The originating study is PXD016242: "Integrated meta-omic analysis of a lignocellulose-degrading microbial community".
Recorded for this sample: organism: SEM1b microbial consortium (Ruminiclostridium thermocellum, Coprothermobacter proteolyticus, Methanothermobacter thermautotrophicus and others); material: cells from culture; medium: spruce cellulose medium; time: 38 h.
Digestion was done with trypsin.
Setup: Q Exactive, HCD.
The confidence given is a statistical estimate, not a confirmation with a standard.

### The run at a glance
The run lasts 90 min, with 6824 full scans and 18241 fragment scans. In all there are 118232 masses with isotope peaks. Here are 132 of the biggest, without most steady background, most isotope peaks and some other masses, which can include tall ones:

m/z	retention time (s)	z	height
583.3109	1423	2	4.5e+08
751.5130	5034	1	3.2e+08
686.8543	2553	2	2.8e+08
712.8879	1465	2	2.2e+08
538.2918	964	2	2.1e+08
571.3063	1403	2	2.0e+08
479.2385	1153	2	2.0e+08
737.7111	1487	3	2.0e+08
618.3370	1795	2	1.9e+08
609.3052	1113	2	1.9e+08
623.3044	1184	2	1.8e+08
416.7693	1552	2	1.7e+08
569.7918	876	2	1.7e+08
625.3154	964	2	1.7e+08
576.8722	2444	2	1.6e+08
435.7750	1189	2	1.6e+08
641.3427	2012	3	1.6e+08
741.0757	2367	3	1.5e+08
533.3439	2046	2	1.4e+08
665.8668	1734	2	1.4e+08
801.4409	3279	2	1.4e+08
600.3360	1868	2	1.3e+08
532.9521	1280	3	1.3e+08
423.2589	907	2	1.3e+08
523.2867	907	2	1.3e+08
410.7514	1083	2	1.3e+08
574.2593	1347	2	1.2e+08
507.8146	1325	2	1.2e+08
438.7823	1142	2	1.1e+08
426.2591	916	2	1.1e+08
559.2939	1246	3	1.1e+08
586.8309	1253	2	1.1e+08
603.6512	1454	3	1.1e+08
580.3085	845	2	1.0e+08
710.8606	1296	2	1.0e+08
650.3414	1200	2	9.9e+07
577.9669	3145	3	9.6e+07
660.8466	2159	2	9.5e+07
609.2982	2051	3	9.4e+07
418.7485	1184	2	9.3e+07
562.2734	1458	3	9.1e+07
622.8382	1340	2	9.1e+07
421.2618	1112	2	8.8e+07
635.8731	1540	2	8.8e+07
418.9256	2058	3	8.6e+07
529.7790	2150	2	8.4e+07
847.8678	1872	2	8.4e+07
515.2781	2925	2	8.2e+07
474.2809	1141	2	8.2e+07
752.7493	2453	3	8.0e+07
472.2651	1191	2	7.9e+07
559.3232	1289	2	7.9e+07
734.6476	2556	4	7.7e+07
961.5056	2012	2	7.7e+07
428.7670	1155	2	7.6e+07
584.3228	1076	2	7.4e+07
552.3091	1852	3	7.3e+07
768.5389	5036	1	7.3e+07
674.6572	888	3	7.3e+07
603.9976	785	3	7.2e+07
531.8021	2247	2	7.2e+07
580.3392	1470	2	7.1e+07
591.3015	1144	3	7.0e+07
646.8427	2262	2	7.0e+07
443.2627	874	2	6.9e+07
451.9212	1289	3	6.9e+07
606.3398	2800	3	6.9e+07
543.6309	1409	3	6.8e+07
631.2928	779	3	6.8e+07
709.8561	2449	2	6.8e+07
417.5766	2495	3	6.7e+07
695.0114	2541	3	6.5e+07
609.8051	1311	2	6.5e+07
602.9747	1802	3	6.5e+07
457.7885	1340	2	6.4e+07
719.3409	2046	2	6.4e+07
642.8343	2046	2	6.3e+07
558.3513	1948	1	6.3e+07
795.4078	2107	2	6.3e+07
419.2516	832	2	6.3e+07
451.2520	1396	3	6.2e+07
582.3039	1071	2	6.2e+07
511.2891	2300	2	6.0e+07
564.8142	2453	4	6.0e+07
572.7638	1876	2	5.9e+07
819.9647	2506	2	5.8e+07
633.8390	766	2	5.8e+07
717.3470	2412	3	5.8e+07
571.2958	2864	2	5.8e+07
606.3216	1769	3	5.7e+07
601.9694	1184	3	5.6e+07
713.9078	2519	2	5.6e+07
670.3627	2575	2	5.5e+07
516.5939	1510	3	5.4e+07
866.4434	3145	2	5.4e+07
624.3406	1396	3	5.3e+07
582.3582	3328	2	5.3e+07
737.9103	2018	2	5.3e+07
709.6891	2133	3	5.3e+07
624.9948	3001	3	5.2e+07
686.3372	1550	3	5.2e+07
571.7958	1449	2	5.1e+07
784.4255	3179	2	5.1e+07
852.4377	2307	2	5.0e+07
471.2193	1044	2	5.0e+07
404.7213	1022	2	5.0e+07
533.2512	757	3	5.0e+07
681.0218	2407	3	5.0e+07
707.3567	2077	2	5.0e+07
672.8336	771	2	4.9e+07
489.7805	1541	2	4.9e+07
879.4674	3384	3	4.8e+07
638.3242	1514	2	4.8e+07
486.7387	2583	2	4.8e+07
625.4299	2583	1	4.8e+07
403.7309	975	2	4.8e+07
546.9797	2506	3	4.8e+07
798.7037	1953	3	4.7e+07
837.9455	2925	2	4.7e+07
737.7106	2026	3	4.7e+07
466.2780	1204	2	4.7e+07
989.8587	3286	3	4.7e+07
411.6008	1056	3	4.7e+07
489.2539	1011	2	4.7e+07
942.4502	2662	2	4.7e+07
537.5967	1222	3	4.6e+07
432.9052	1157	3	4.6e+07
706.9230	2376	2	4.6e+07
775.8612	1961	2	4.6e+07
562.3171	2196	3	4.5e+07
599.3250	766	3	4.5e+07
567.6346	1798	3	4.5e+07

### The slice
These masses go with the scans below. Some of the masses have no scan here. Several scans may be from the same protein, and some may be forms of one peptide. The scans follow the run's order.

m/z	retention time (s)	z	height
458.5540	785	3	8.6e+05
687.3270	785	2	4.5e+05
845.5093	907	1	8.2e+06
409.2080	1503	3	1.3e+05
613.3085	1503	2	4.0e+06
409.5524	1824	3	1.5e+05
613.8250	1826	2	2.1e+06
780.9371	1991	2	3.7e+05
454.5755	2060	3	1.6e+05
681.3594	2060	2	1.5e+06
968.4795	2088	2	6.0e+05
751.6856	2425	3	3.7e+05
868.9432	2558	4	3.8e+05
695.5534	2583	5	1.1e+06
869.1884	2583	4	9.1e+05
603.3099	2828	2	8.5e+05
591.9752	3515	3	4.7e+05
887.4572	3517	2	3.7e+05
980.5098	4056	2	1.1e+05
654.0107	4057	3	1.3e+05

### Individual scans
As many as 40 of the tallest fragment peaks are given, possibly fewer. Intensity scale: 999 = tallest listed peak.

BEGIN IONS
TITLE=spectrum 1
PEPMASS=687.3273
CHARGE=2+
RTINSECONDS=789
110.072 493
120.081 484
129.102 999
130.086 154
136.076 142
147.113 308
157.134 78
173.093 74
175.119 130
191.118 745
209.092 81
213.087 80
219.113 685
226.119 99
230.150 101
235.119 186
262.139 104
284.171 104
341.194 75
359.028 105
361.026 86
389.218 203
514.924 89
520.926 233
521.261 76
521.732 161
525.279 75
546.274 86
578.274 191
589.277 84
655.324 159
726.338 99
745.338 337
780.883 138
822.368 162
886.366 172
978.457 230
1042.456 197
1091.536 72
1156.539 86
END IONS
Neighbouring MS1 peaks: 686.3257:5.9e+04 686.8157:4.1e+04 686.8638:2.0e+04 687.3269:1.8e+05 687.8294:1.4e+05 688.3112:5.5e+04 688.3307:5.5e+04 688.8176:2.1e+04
Assignment: AFLGVC(cam)HSM(ox)AHK, high, 99%
Source protein: Aldehyde-alcohol dehydrogenase (Cthe_0423, A3DCI2, Acetivibrio thermocellus)
Identified fragments:
m/z 110.07: immonium H
m/z 120.08: immonium F
m/z 129.10: y1-H2O
m/z 130.09: y1-NH3
m/z 147.11: y1
m/z 191.12: a2
m/z 219.11: b2
m/z 284.17: y2
m/z 389.22: b4
m/z 521.73: y9 2+
m/z 525.28: y5-CH4SO
m/z 546.27: y10-CH4SO 2+
m/z 578.27: y10 2+
m/z 589.28: y5
m/z 655.32: precursor-CH4SO 2+
m/z 726.34: y6
m/z 822.37: y7-CH4SO
m/z 886.37: y7
m/z 978.46: y9-CH4SO
m/z 1042.46: y9
m/z 1091.54: y10-CH4SO

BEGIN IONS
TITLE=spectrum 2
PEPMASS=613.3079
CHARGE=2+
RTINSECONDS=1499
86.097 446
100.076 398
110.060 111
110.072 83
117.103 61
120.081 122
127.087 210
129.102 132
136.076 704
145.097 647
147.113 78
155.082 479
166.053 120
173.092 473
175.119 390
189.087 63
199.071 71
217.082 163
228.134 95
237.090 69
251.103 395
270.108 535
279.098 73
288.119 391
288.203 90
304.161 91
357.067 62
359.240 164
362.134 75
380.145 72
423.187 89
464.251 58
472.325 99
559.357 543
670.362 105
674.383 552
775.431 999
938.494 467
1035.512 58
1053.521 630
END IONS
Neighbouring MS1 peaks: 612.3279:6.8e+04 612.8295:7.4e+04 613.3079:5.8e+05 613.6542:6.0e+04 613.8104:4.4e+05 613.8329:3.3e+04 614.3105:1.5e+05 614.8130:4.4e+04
Assignment: ATDYTDSLALR, high, 99%
Source protein: Aldehyde-alcohol dehydrogenase (Cthe_0423, A3DCI2, Acetivibrio thermocellus)
Identified fragments:
m/z 86.10: immonium L/I
m/z 136.08: immonium Y
m/z 145.10: a2
m/z 155.08: b2-H2O
m/z 173.09: b2
m/z 175.12: y1
m/z 189.09: int(TD-CO)
m/z 199.07: int(TD-H2O)
m/z 217.08: int(TD)
m/z 251.10: int(DY-CO)
m/z 270.11: b3-H2O
m/z 279.10: int(DY)
m/z 288.12: b3
m/z 288.20: y2
m/z 359.24: y3
m/z 362.13: int(TDY-H2O)
m/z 380.15: int(TDY)
m/z 472.33: y4
m/z 559.36: y5
m/z 674.38: y6
m/z 775.43: y7
m/z 938.49: y8
m/z 1035.51: y9-H2O
m/z 1053.52: y9

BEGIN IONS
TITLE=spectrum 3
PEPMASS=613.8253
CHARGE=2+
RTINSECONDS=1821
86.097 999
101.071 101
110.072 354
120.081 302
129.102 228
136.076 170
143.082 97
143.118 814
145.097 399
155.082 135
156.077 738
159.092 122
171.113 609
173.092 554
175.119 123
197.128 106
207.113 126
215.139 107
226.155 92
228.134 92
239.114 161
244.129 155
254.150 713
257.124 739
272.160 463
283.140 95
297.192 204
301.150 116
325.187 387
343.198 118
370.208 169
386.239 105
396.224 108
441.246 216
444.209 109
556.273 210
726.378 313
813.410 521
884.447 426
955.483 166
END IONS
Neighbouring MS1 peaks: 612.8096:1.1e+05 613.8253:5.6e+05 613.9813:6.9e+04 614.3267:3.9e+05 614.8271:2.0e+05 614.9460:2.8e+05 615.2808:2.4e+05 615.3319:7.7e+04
Assignment: GLTAASGIDALTH, high, 99%
Source protein: Aldehyde-alcohol dehydrogenase (Cthe_0423, A3DCI2, Acetivibrio thermocellus)
Identified fragments:
m/z 86.10: immonium L/I
m/z 110.07: immonium H
m/z 143.08: int(AA)
m/z 143.12: a2
m/z 145.10: int(TA-CO)
m/z 155.08: int(TA-H2O)
m/z 156.08: y1
m/z 171.11: b2
m/z 173.09: int(TA)
m/z 197.13: int(LT-H2O)
m/z 215.14: int(LT)
m/z 239.11: y2-H2O
m/z 244.13: int(TAA)
m/z 254.15: b3-H2O
m/z 257.12: y2
m/z 272.16: b3
m/z 325.19: b4-H2O
m/z 343.20: b4
m/z 370.21: y3
m/z 396.22: b5-H2O
m/z 441.25: y4
m/z 556.27: y5
m/z 726.38: y7
m/z 813.41: y8
m/z 884.45: y9
m/z 955.48: y10

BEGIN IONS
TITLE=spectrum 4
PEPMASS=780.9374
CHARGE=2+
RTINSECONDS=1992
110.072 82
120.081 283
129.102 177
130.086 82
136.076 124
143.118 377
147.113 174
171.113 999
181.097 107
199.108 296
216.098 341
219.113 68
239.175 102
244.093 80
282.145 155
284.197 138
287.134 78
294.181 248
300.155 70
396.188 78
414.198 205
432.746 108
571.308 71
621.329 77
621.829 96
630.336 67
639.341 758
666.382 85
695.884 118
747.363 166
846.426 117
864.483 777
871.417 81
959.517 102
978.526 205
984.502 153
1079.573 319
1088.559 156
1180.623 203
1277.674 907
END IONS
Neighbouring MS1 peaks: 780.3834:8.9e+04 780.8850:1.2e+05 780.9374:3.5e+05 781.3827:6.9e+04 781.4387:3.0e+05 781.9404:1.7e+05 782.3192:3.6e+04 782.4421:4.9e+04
Assignment: AVIPTTNPTSTAIFK, high, 99%
Source protein: Aldehyde-alcohol dehydrogenase (Cthe_0423, A3DCI2, Acetivibrio thermocellus)
Identified fragments:
m/z 120.08: immonium F
m/z 129.10: y1-H2O
m/z 130.09: y1-NH3
m/z 143.12: a2
m/z 147.11: y1
m/z 171.11: b2
m/z 181.10: int(PT-H2O)
m/z 199.11: int(PT)
m/z 216.10: int(TN)
m/z 282.15: int(PTT-H2O)
m/z 284.20: b3
m/z 294.18: y2
m/z 300.16: int(PTT)
m/z 414.20: int(PTTN)
m/z 432.75: y8 2+
m/z 571.31: int(PTSTAI)
m/z 630.34: y12-H2O 2+
m/z 639.34: y12 2+
m/z 666.38: y6
m/z 695.88: y13 2+
m/z 864.48: y8
m/z 978.53: y9
m/z 1079.57: y10
m/z 1180.62: y11
m/z 1277.67: y12

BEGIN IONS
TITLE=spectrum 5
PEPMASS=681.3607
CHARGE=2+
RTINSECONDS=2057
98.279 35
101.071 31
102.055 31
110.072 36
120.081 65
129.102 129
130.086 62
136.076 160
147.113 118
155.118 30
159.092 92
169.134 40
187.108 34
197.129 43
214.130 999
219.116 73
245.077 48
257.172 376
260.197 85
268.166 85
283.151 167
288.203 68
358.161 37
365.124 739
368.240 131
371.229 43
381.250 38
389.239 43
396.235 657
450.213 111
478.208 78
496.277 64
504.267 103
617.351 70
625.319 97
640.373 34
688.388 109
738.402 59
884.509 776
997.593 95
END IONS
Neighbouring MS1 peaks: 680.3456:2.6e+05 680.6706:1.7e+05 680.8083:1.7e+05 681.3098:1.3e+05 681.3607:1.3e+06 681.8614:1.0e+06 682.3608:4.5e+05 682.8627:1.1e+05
Assignment: RGC(triox)LPVALDELK, fairly high, 85% or something else, very low, 15%
Source protein: Aldehyde-alcohol dehydrogenase (Cthe_0423, A3DCI2, Acetivibrio thermocellus)
Identified fragments:
m/z 102.06: immonium E
m/z 129.10: y1-H2O
m/z 130.09: y1-NH3
m/z 147.11: y1
m/z 169.13: int(PV-CO)
m/z 197.13: int(PV)
m/z 214.13: b2
m/z 245.08: int(DE)
m/z 260.20: y2
m/z 268.17: int(PVA)
m/z 358.16: int(LDE)
m/z 365.12: b3
m/z 371.23: y3-H2O
m/z 381.25: int(LPVA)
m/z 389.24: y3
m/z 450.21: a4
m/z 478.21: b4
m/z 496.28: int(PVALD)
m/z 504.27: y4
m/z 617.35: y5
m/z 625.32: int(PVALDE)
m/z 688.39: y6
m/z 884.51: y8
m/z 997.59: y9

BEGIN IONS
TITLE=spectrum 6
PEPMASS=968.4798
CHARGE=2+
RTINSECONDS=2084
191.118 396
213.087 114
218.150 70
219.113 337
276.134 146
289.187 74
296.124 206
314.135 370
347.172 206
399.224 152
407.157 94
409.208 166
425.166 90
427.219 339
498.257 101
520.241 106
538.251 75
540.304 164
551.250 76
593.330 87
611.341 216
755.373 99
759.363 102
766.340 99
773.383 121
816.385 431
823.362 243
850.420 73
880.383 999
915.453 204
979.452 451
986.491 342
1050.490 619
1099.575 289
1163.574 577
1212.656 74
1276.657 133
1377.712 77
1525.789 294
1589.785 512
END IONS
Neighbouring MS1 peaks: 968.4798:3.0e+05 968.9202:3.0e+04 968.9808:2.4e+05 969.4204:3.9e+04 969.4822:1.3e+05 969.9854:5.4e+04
Assignment: AFQPDTIIAVGGGSAM(ox)DAAK, high, 99%
Source protein: Aldehyde-alcohol dehydrogenase (Cthe_0423, A3DCI2, Acetivibrio thermocellus)
Identified fragments:
m/z 191.12: a2
m/z 213.09: int(PD)
m/z 218.15: y2
m/z 219.11: b2
m/z 276.13: int(FQ)
m/z 289.19: y3
m/z 296.12: int(PDT-H2O)
m/z 314.14: int(PDT)
m/z 347.17: b3
m/z 427.22: int(PDTI)
m/z 540.30: int(PDTII)
m/z 551.25: y5
m/z 611.34: int(PDTIIA)
m/z 755.37: b7-H2O
m/z 759.36: y9-CH4SO
m/z 766.34: y8
m/z 773.38: b7
m/z 816.39: y10-CH4SO
m/z 823.36: y9
m/z 850.42: y18-H2O 2+
m/z 880.38: y10
m/z 915.45: y11-CH4SO
m/z 979.45: y11
m/z 986.49: y12-CH4SO
m/z 1050.49: y12
m/z 1099.58: y13-CH4SO
m/z 1163.57: y13
m/z 1212.66: y14-CH4SO
m/z 1276.66: y14
m/z 1377.71: y15
m/z 1525.79: y17-CH4SO
m/z 1589.79: y17

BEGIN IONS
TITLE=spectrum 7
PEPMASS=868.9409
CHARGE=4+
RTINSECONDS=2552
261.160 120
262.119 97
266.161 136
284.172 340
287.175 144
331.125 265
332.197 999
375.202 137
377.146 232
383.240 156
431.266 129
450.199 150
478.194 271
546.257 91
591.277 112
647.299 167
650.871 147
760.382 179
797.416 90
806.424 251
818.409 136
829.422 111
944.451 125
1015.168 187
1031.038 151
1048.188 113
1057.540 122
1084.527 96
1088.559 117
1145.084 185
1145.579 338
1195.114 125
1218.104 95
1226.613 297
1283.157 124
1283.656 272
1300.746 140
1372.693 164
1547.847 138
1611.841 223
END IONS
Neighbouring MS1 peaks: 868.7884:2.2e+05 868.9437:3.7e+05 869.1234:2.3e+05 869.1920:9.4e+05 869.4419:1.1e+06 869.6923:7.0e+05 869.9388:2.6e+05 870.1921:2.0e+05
Assignment: AFIVTDNFLYNNGYTKPITDKLDEM(ox)GIVHK, fairly high, 90%
Source protein: Aldehyde-alcohol dehydrogenase (Cthe_0423, A3DCI2, Acetivibrio thermocellus)
Identified fragments:
m/z 261.16: int(FI)
m/z 262.12: int(NF)
m/z 266.16: y2-H2O
m/z 284.17: y2
m/z 331.13: int(TDN)
m/z 332.20: b3
m/z 375.20: int(NFL)
m/z 377.15: int(DNF)
m/z 383.24: y3
m/z 431.27: b4
m/z 478.19: int(TDNF)
m/z 797.42: y14-H2O 2+
m/z 806.42: y14 2+
m/z 829.42: y7
m/z 944.45: y8
m/z 1031.04: y18 2+
m/z 1057.54: y9
m/z 1145.08: y20 2+
m/z 1145.58: y20 2+ isotope
m/z 1218.10: y21-NH3 2+
m/z 1226.61: y21 2+
m/z 1283.16: y22 2+
m/z 1283.66: y22 2+ isotope
m/z 1547.85: y14-CH4SO
m/z 1611.84: y14

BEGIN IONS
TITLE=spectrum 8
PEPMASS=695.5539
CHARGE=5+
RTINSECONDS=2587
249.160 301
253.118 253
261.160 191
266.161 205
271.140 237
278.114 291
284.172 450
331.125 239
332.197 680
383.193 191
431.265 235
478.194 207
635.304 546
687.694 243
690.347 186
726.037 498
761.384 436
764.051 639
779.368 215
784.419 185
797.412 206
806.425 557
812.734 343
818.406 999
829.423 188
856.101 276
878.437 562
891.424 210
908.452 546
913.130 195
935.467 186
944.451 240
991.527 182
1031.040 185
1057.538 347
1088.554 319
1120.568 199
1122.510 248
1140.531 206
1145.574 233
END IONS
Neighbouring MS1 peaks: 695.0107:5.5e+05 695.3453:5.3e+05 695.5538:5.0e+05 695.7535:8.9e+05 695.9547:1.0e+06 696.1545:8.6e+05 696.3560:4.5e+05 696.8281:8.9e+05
Relative to scan 7, this peptide measures about 1.00 Da heavier. Recurring here: scan 7's b3, b4, y2, y7, y8, y9, y14 2+ and y18 2+. Moved by the same mass, divided by the ion's charge: that scan's y20 2+ to 1145.57.
Assignment: AFIVTDNFLYNN(deam)GYTKPITDKLDEM(ox)GIVHK, fairly high, 85% or something else, very low, 15%
Source protein: Aldehyde-alcohol dehydrogenase (Cthe_0423, A3DCI2, Acetivibrio thermocellus)
Identified fragments:
m/z 261.16: int(FI)
m/z 266.16: y2-H2O
m/z 278.11: int(YN)
m/z 284.17: y2
m/z 331.13: int(TDN)
m/z 332.20: b3
m/z 431.27: b4
m/z 478.19: int(TDNF)
m/z 687.69: y18 3+
m/z 726.04: y19 3+
m/z 761.38: b7
m/z 764.05: y20 3+
m/z 797.41: y14-H2O 2+
m/z 806.43: y14 2+
m/z 818.41: y21 3+
m/z 829.42: y7
m/z 856.10: y22 3+
m/z 891.42: b8-NH3
m/z 908.45: b8
m/z 944.45: y8
m/z 1031.04: y18 2+
m/z 1057.54: y9
m/z 1088.55: y19 2+
m/z 1145.57: y20 2+

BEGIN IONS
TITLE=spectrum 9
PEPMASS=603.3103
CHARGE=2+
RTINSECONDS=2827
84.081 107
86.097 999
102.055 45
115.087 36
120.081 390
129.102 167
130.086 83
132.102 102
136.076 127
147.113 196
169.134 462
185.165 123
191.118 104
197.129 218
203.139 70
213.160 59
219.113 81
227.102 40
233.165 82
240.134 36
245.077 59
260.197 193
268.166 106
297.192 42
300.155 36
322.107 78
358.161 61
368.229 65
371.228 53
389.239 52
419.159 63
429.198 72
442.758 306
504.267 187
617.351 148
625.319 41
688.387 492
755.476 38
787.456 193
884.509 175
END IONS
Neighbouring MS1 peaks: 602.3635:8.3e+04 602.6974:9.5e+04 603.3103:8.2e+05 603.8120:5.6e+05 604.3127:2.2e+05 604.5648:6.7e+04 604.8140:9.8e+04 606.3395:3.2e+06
Relative to scan 5, the neutral mass is about 156.10 Da lighter. Shared peaks include scan 5's y1, y2, y3, y4, y5, y6 and y8. Shifted by that mass: that scan's b4 to 322.11 (b3 here).
Assignment: GC(triox)LPVALDELK, fairly high, 85% or something else, very low, 15%
Source protein: Aldehyde-alcohol dehydrogenase (Cthe_0423, A3DCI2, Acetivibrio thermocellus)
Identified fragments:
m/z 84.08: immonium K-NH3
m/z 86.10: immonium L/I
m/z 102.06: immonium E
m/z 129.10: y1-H2O
m/z 130.09: y1-NH3
m/z 147.11: y1
m/z 169.13: int(PV-CO)
m/z 197.13: int(PV)
m/z 245.08: int(DE)
m/z 260.20: y2
m/z 268.17: int(PVA)
m/z 300.16: int(ALD)
m/z 322.11: b3
m/z 358.16: int(LDE)
m/z 371.23: y3-H2O
m/z 389.24: y3
m/z 419.16: b4
m/z 429.20: int(ALDE)
m/z 442.76: y8 2+
m/z 504.27: y4
m/z 617.35: y5
m/z 625.32: int(PVALDE)
m/z 688.39: y6
m/z 787.46: y7
m/z 884.51: y8

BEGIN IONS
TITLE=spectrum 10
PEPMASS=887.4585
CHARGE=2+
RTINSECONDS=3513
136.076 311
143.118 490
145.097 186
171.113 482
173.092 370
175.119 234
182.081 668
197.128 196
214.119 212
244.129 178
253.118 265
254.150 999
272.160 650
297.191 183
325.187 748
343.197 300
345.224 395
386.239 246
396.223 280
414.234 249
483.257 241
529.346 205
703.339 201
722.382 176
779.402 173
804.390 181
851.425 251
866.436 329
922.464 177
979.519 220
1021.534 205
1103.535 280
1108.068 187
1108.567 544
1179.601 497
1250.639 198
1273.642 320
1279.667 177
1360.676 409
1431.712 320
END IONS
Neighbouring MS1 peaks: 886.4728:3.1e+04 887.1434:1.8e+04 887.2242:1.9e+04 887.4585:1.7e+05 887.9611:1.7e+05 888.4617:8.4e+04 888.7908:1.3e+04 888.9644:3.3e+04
Compared with scan 3, this peptide measures about 547.27 Da heavier. Recurring here: scan 3's b2, b3 and b4. Shifted by that mass: scan 3's y1 to 703.34 (y6 here), y2 to 804.39 (y7 here), y5 to 1103.54 (y10 here), y7 to 1273.64 (y12 here), y8 to 1360.68 (y13 here).
Assignment: GLTAASGIDALTHALEAY, high, 99%
Source protein: Aldehyde-alcohol dehydrogenase (Cthe_0423, A3DCI2, Acetivibrio thermocellus)
Identified fragments:
m/z 136.08: immonium Y
m/z 143.12: a2
m/z 145.10: int(TA-CO)
m/z 171.11: b2
m/z 173.09: int(TA)
m/z 182.08: y1
m/z 244.13: int(TAA)
m/z 253.12: y2
m/z 254.15: b3-H2O
m/z 272.16: b3
m/z 325.19: b4-H2O
m/z 343.20: b4
m/z 386.24: a5
m/z 396.22: b5-H2O
m/z 414.23: b5
m/z 483.26: b6-H2O
m/z 703.34: y6
m/z 804.39: y7
m/z 1103.54: y10
m/z 1273.64: y12
m/z 1279.67: b14
m/z 1360.68: y13
m/z 1431.71: y14

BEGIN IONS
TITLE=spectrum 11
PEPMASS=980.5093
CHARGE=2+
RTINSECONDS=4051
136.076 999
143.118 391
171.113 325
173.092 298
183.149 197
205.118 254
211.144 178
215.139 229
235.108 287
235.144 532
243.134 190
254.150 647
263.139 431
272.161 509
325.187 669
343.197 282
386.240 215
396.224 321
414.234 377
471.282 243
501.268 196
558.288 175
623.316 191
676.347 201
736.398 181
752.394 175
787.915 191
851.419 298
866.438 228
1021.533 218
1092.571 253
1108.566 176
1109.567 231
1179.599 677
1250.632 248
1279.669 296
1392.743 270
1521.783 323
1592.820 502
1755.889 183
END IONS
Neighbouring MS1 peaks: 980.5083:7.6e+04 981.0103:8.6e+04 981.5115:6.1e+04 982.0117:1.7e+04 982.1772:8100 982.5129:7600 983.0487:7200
Relative to scan 10, this peptide measures about 186.10 Da heavier. Recurring here: scan 10's b2, b3, b4, b5 and b14.
Assignment: GLTAASGIDALTHALEAYVS, high, 99%
Source protein: Aldehyde-alcohol dehydrogenase (Cthe_0423, A3DCI2, Acetivibrio thermocellus)
Identified fragments:
m/z 136.08: immonium Y
m/z 143.12: a2
m/z 171.11: b2
m/z 173.09: int(TA)
m/z 205.12: y2
m/z 215.14: int(LT)
m/z 235.11: int(AY)
m/z 235.14: int(YV-CO)
m/z 243.13: int(LE)
m/z 254.15: b3-H2O
m/z 263.14: int(YV)
m/z 272.16: b3
m/z 325.19: b4-H2O
m/z 343.20: b4
m/z 386.24: a5
m/z 396.22: b5-H2O
m/z 414.23: b5
m/z 501.27: b6
m/z 558.29: b7
m/z 787.92: b17-H2O 2+
m/z 1279.67: b14
m/z 1392.74: b15
m/z 1521.78: b16
m/z 1592.82: b17
m/z 1755.89: b18

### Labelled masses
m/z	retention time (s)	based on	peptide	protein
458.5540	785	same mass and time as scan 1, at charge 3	AFLGVC(cam)HSM(ox)AHK	Aldehyde-alcohol dehydrogenase (A3DCI2)
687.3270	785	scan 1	AFLGVC(cam)HSM(ox)AHK	Aldehyde-alcohol dehydrogenase (A3DCI2)
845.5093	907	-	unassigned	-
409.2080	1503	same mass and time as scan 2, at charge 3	ATDYTDSLALR	Aldehyde-alcohol dehydrogenase (A3DCI2)
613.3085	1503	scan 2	ATDYTDSLALR	Aldehyde-alcohol dehydrogenase (A3DCI2)
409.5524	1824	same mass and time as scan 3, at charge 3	GLTAASGIDALTH	Aldehyde-alcohol dehydrogenase (A3DCI2)
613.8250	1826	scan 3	GLTAASGIDALTH	Aldehyde-alcohol dehydrogenase (A3DCI2)
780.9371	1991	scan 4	AVIPTTNPTSTAIFK	Aldehyde-alcohol dehydrogenase (A3DCI2)
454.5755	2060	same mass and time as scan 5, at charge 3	RGC(triox)LPVALDELK	Aldehyde-alcohol dehydrogenase (A3DCI2)
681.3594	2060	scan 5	RGC(triox)LPVALDELK	Aldehyde-alcohol dehydrogenase (A3DCI2)
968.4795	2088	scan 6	AFQPDTIIAVGGGSAM(ox)DAAK	Aldehyde-alcohol dehydrogenase (A3DCI2)
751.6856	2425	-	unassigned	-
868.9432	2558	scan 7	AFIVTDNFLYNNGYTKPITDKLDEM(ox)GIVHK	Aldehyde-alcohol dehydrogenase (A3DCI2)
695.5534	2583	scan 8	AFIVTDNFLYNN(deam)GYTKPITDKLDEM(ox)GIVHK	Aldehyde-alcohol dehydrogenase (A3DCI2)
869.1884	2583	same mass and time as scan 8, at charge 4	AFIVTDNFLYNN(deam)GYTKPITDKLDEM(ox)GIVHK	Aldehyde-alcohol dehydrogenase (A3DCI2)
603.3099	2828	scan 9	GC(triox)LPVALDELK	Aldehyde-alcohol dehydrogenase (A3DCI2)
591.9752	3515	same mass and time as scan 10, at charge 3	GLTAASGIDALTHALEAY	Aldehyde-alcohol dehydrogenase (A3DCI2)
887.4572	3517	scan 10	GLTAASGIDALTHALEAY	Aldehyde-alcohol dehydrogenase (A3DCI2)
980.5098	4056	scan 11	GLTAASGIDALTHALEAYVS	Aldehyde-alcohol dehydrogenase (A3DCI2)
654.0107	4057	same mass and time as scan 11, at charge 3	GLTAASGIDALTHALEAYVS	Aldehyde-alcohol dehydrogenase (A3DCI2)

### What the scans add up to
- Scans 1, 2, 3, 4, 5, 6, 7, 8, 9, 10 and 11: 10 peptides of Aldehyde-alcohol dehydrogenase (Cthe_0423, A3DCI2, Acetivibrio thermocellus). These scans cover residues 117-131, 470-481, 489-518, 541-560, 652-671, 674-684 and 724-735 of its 873 residues.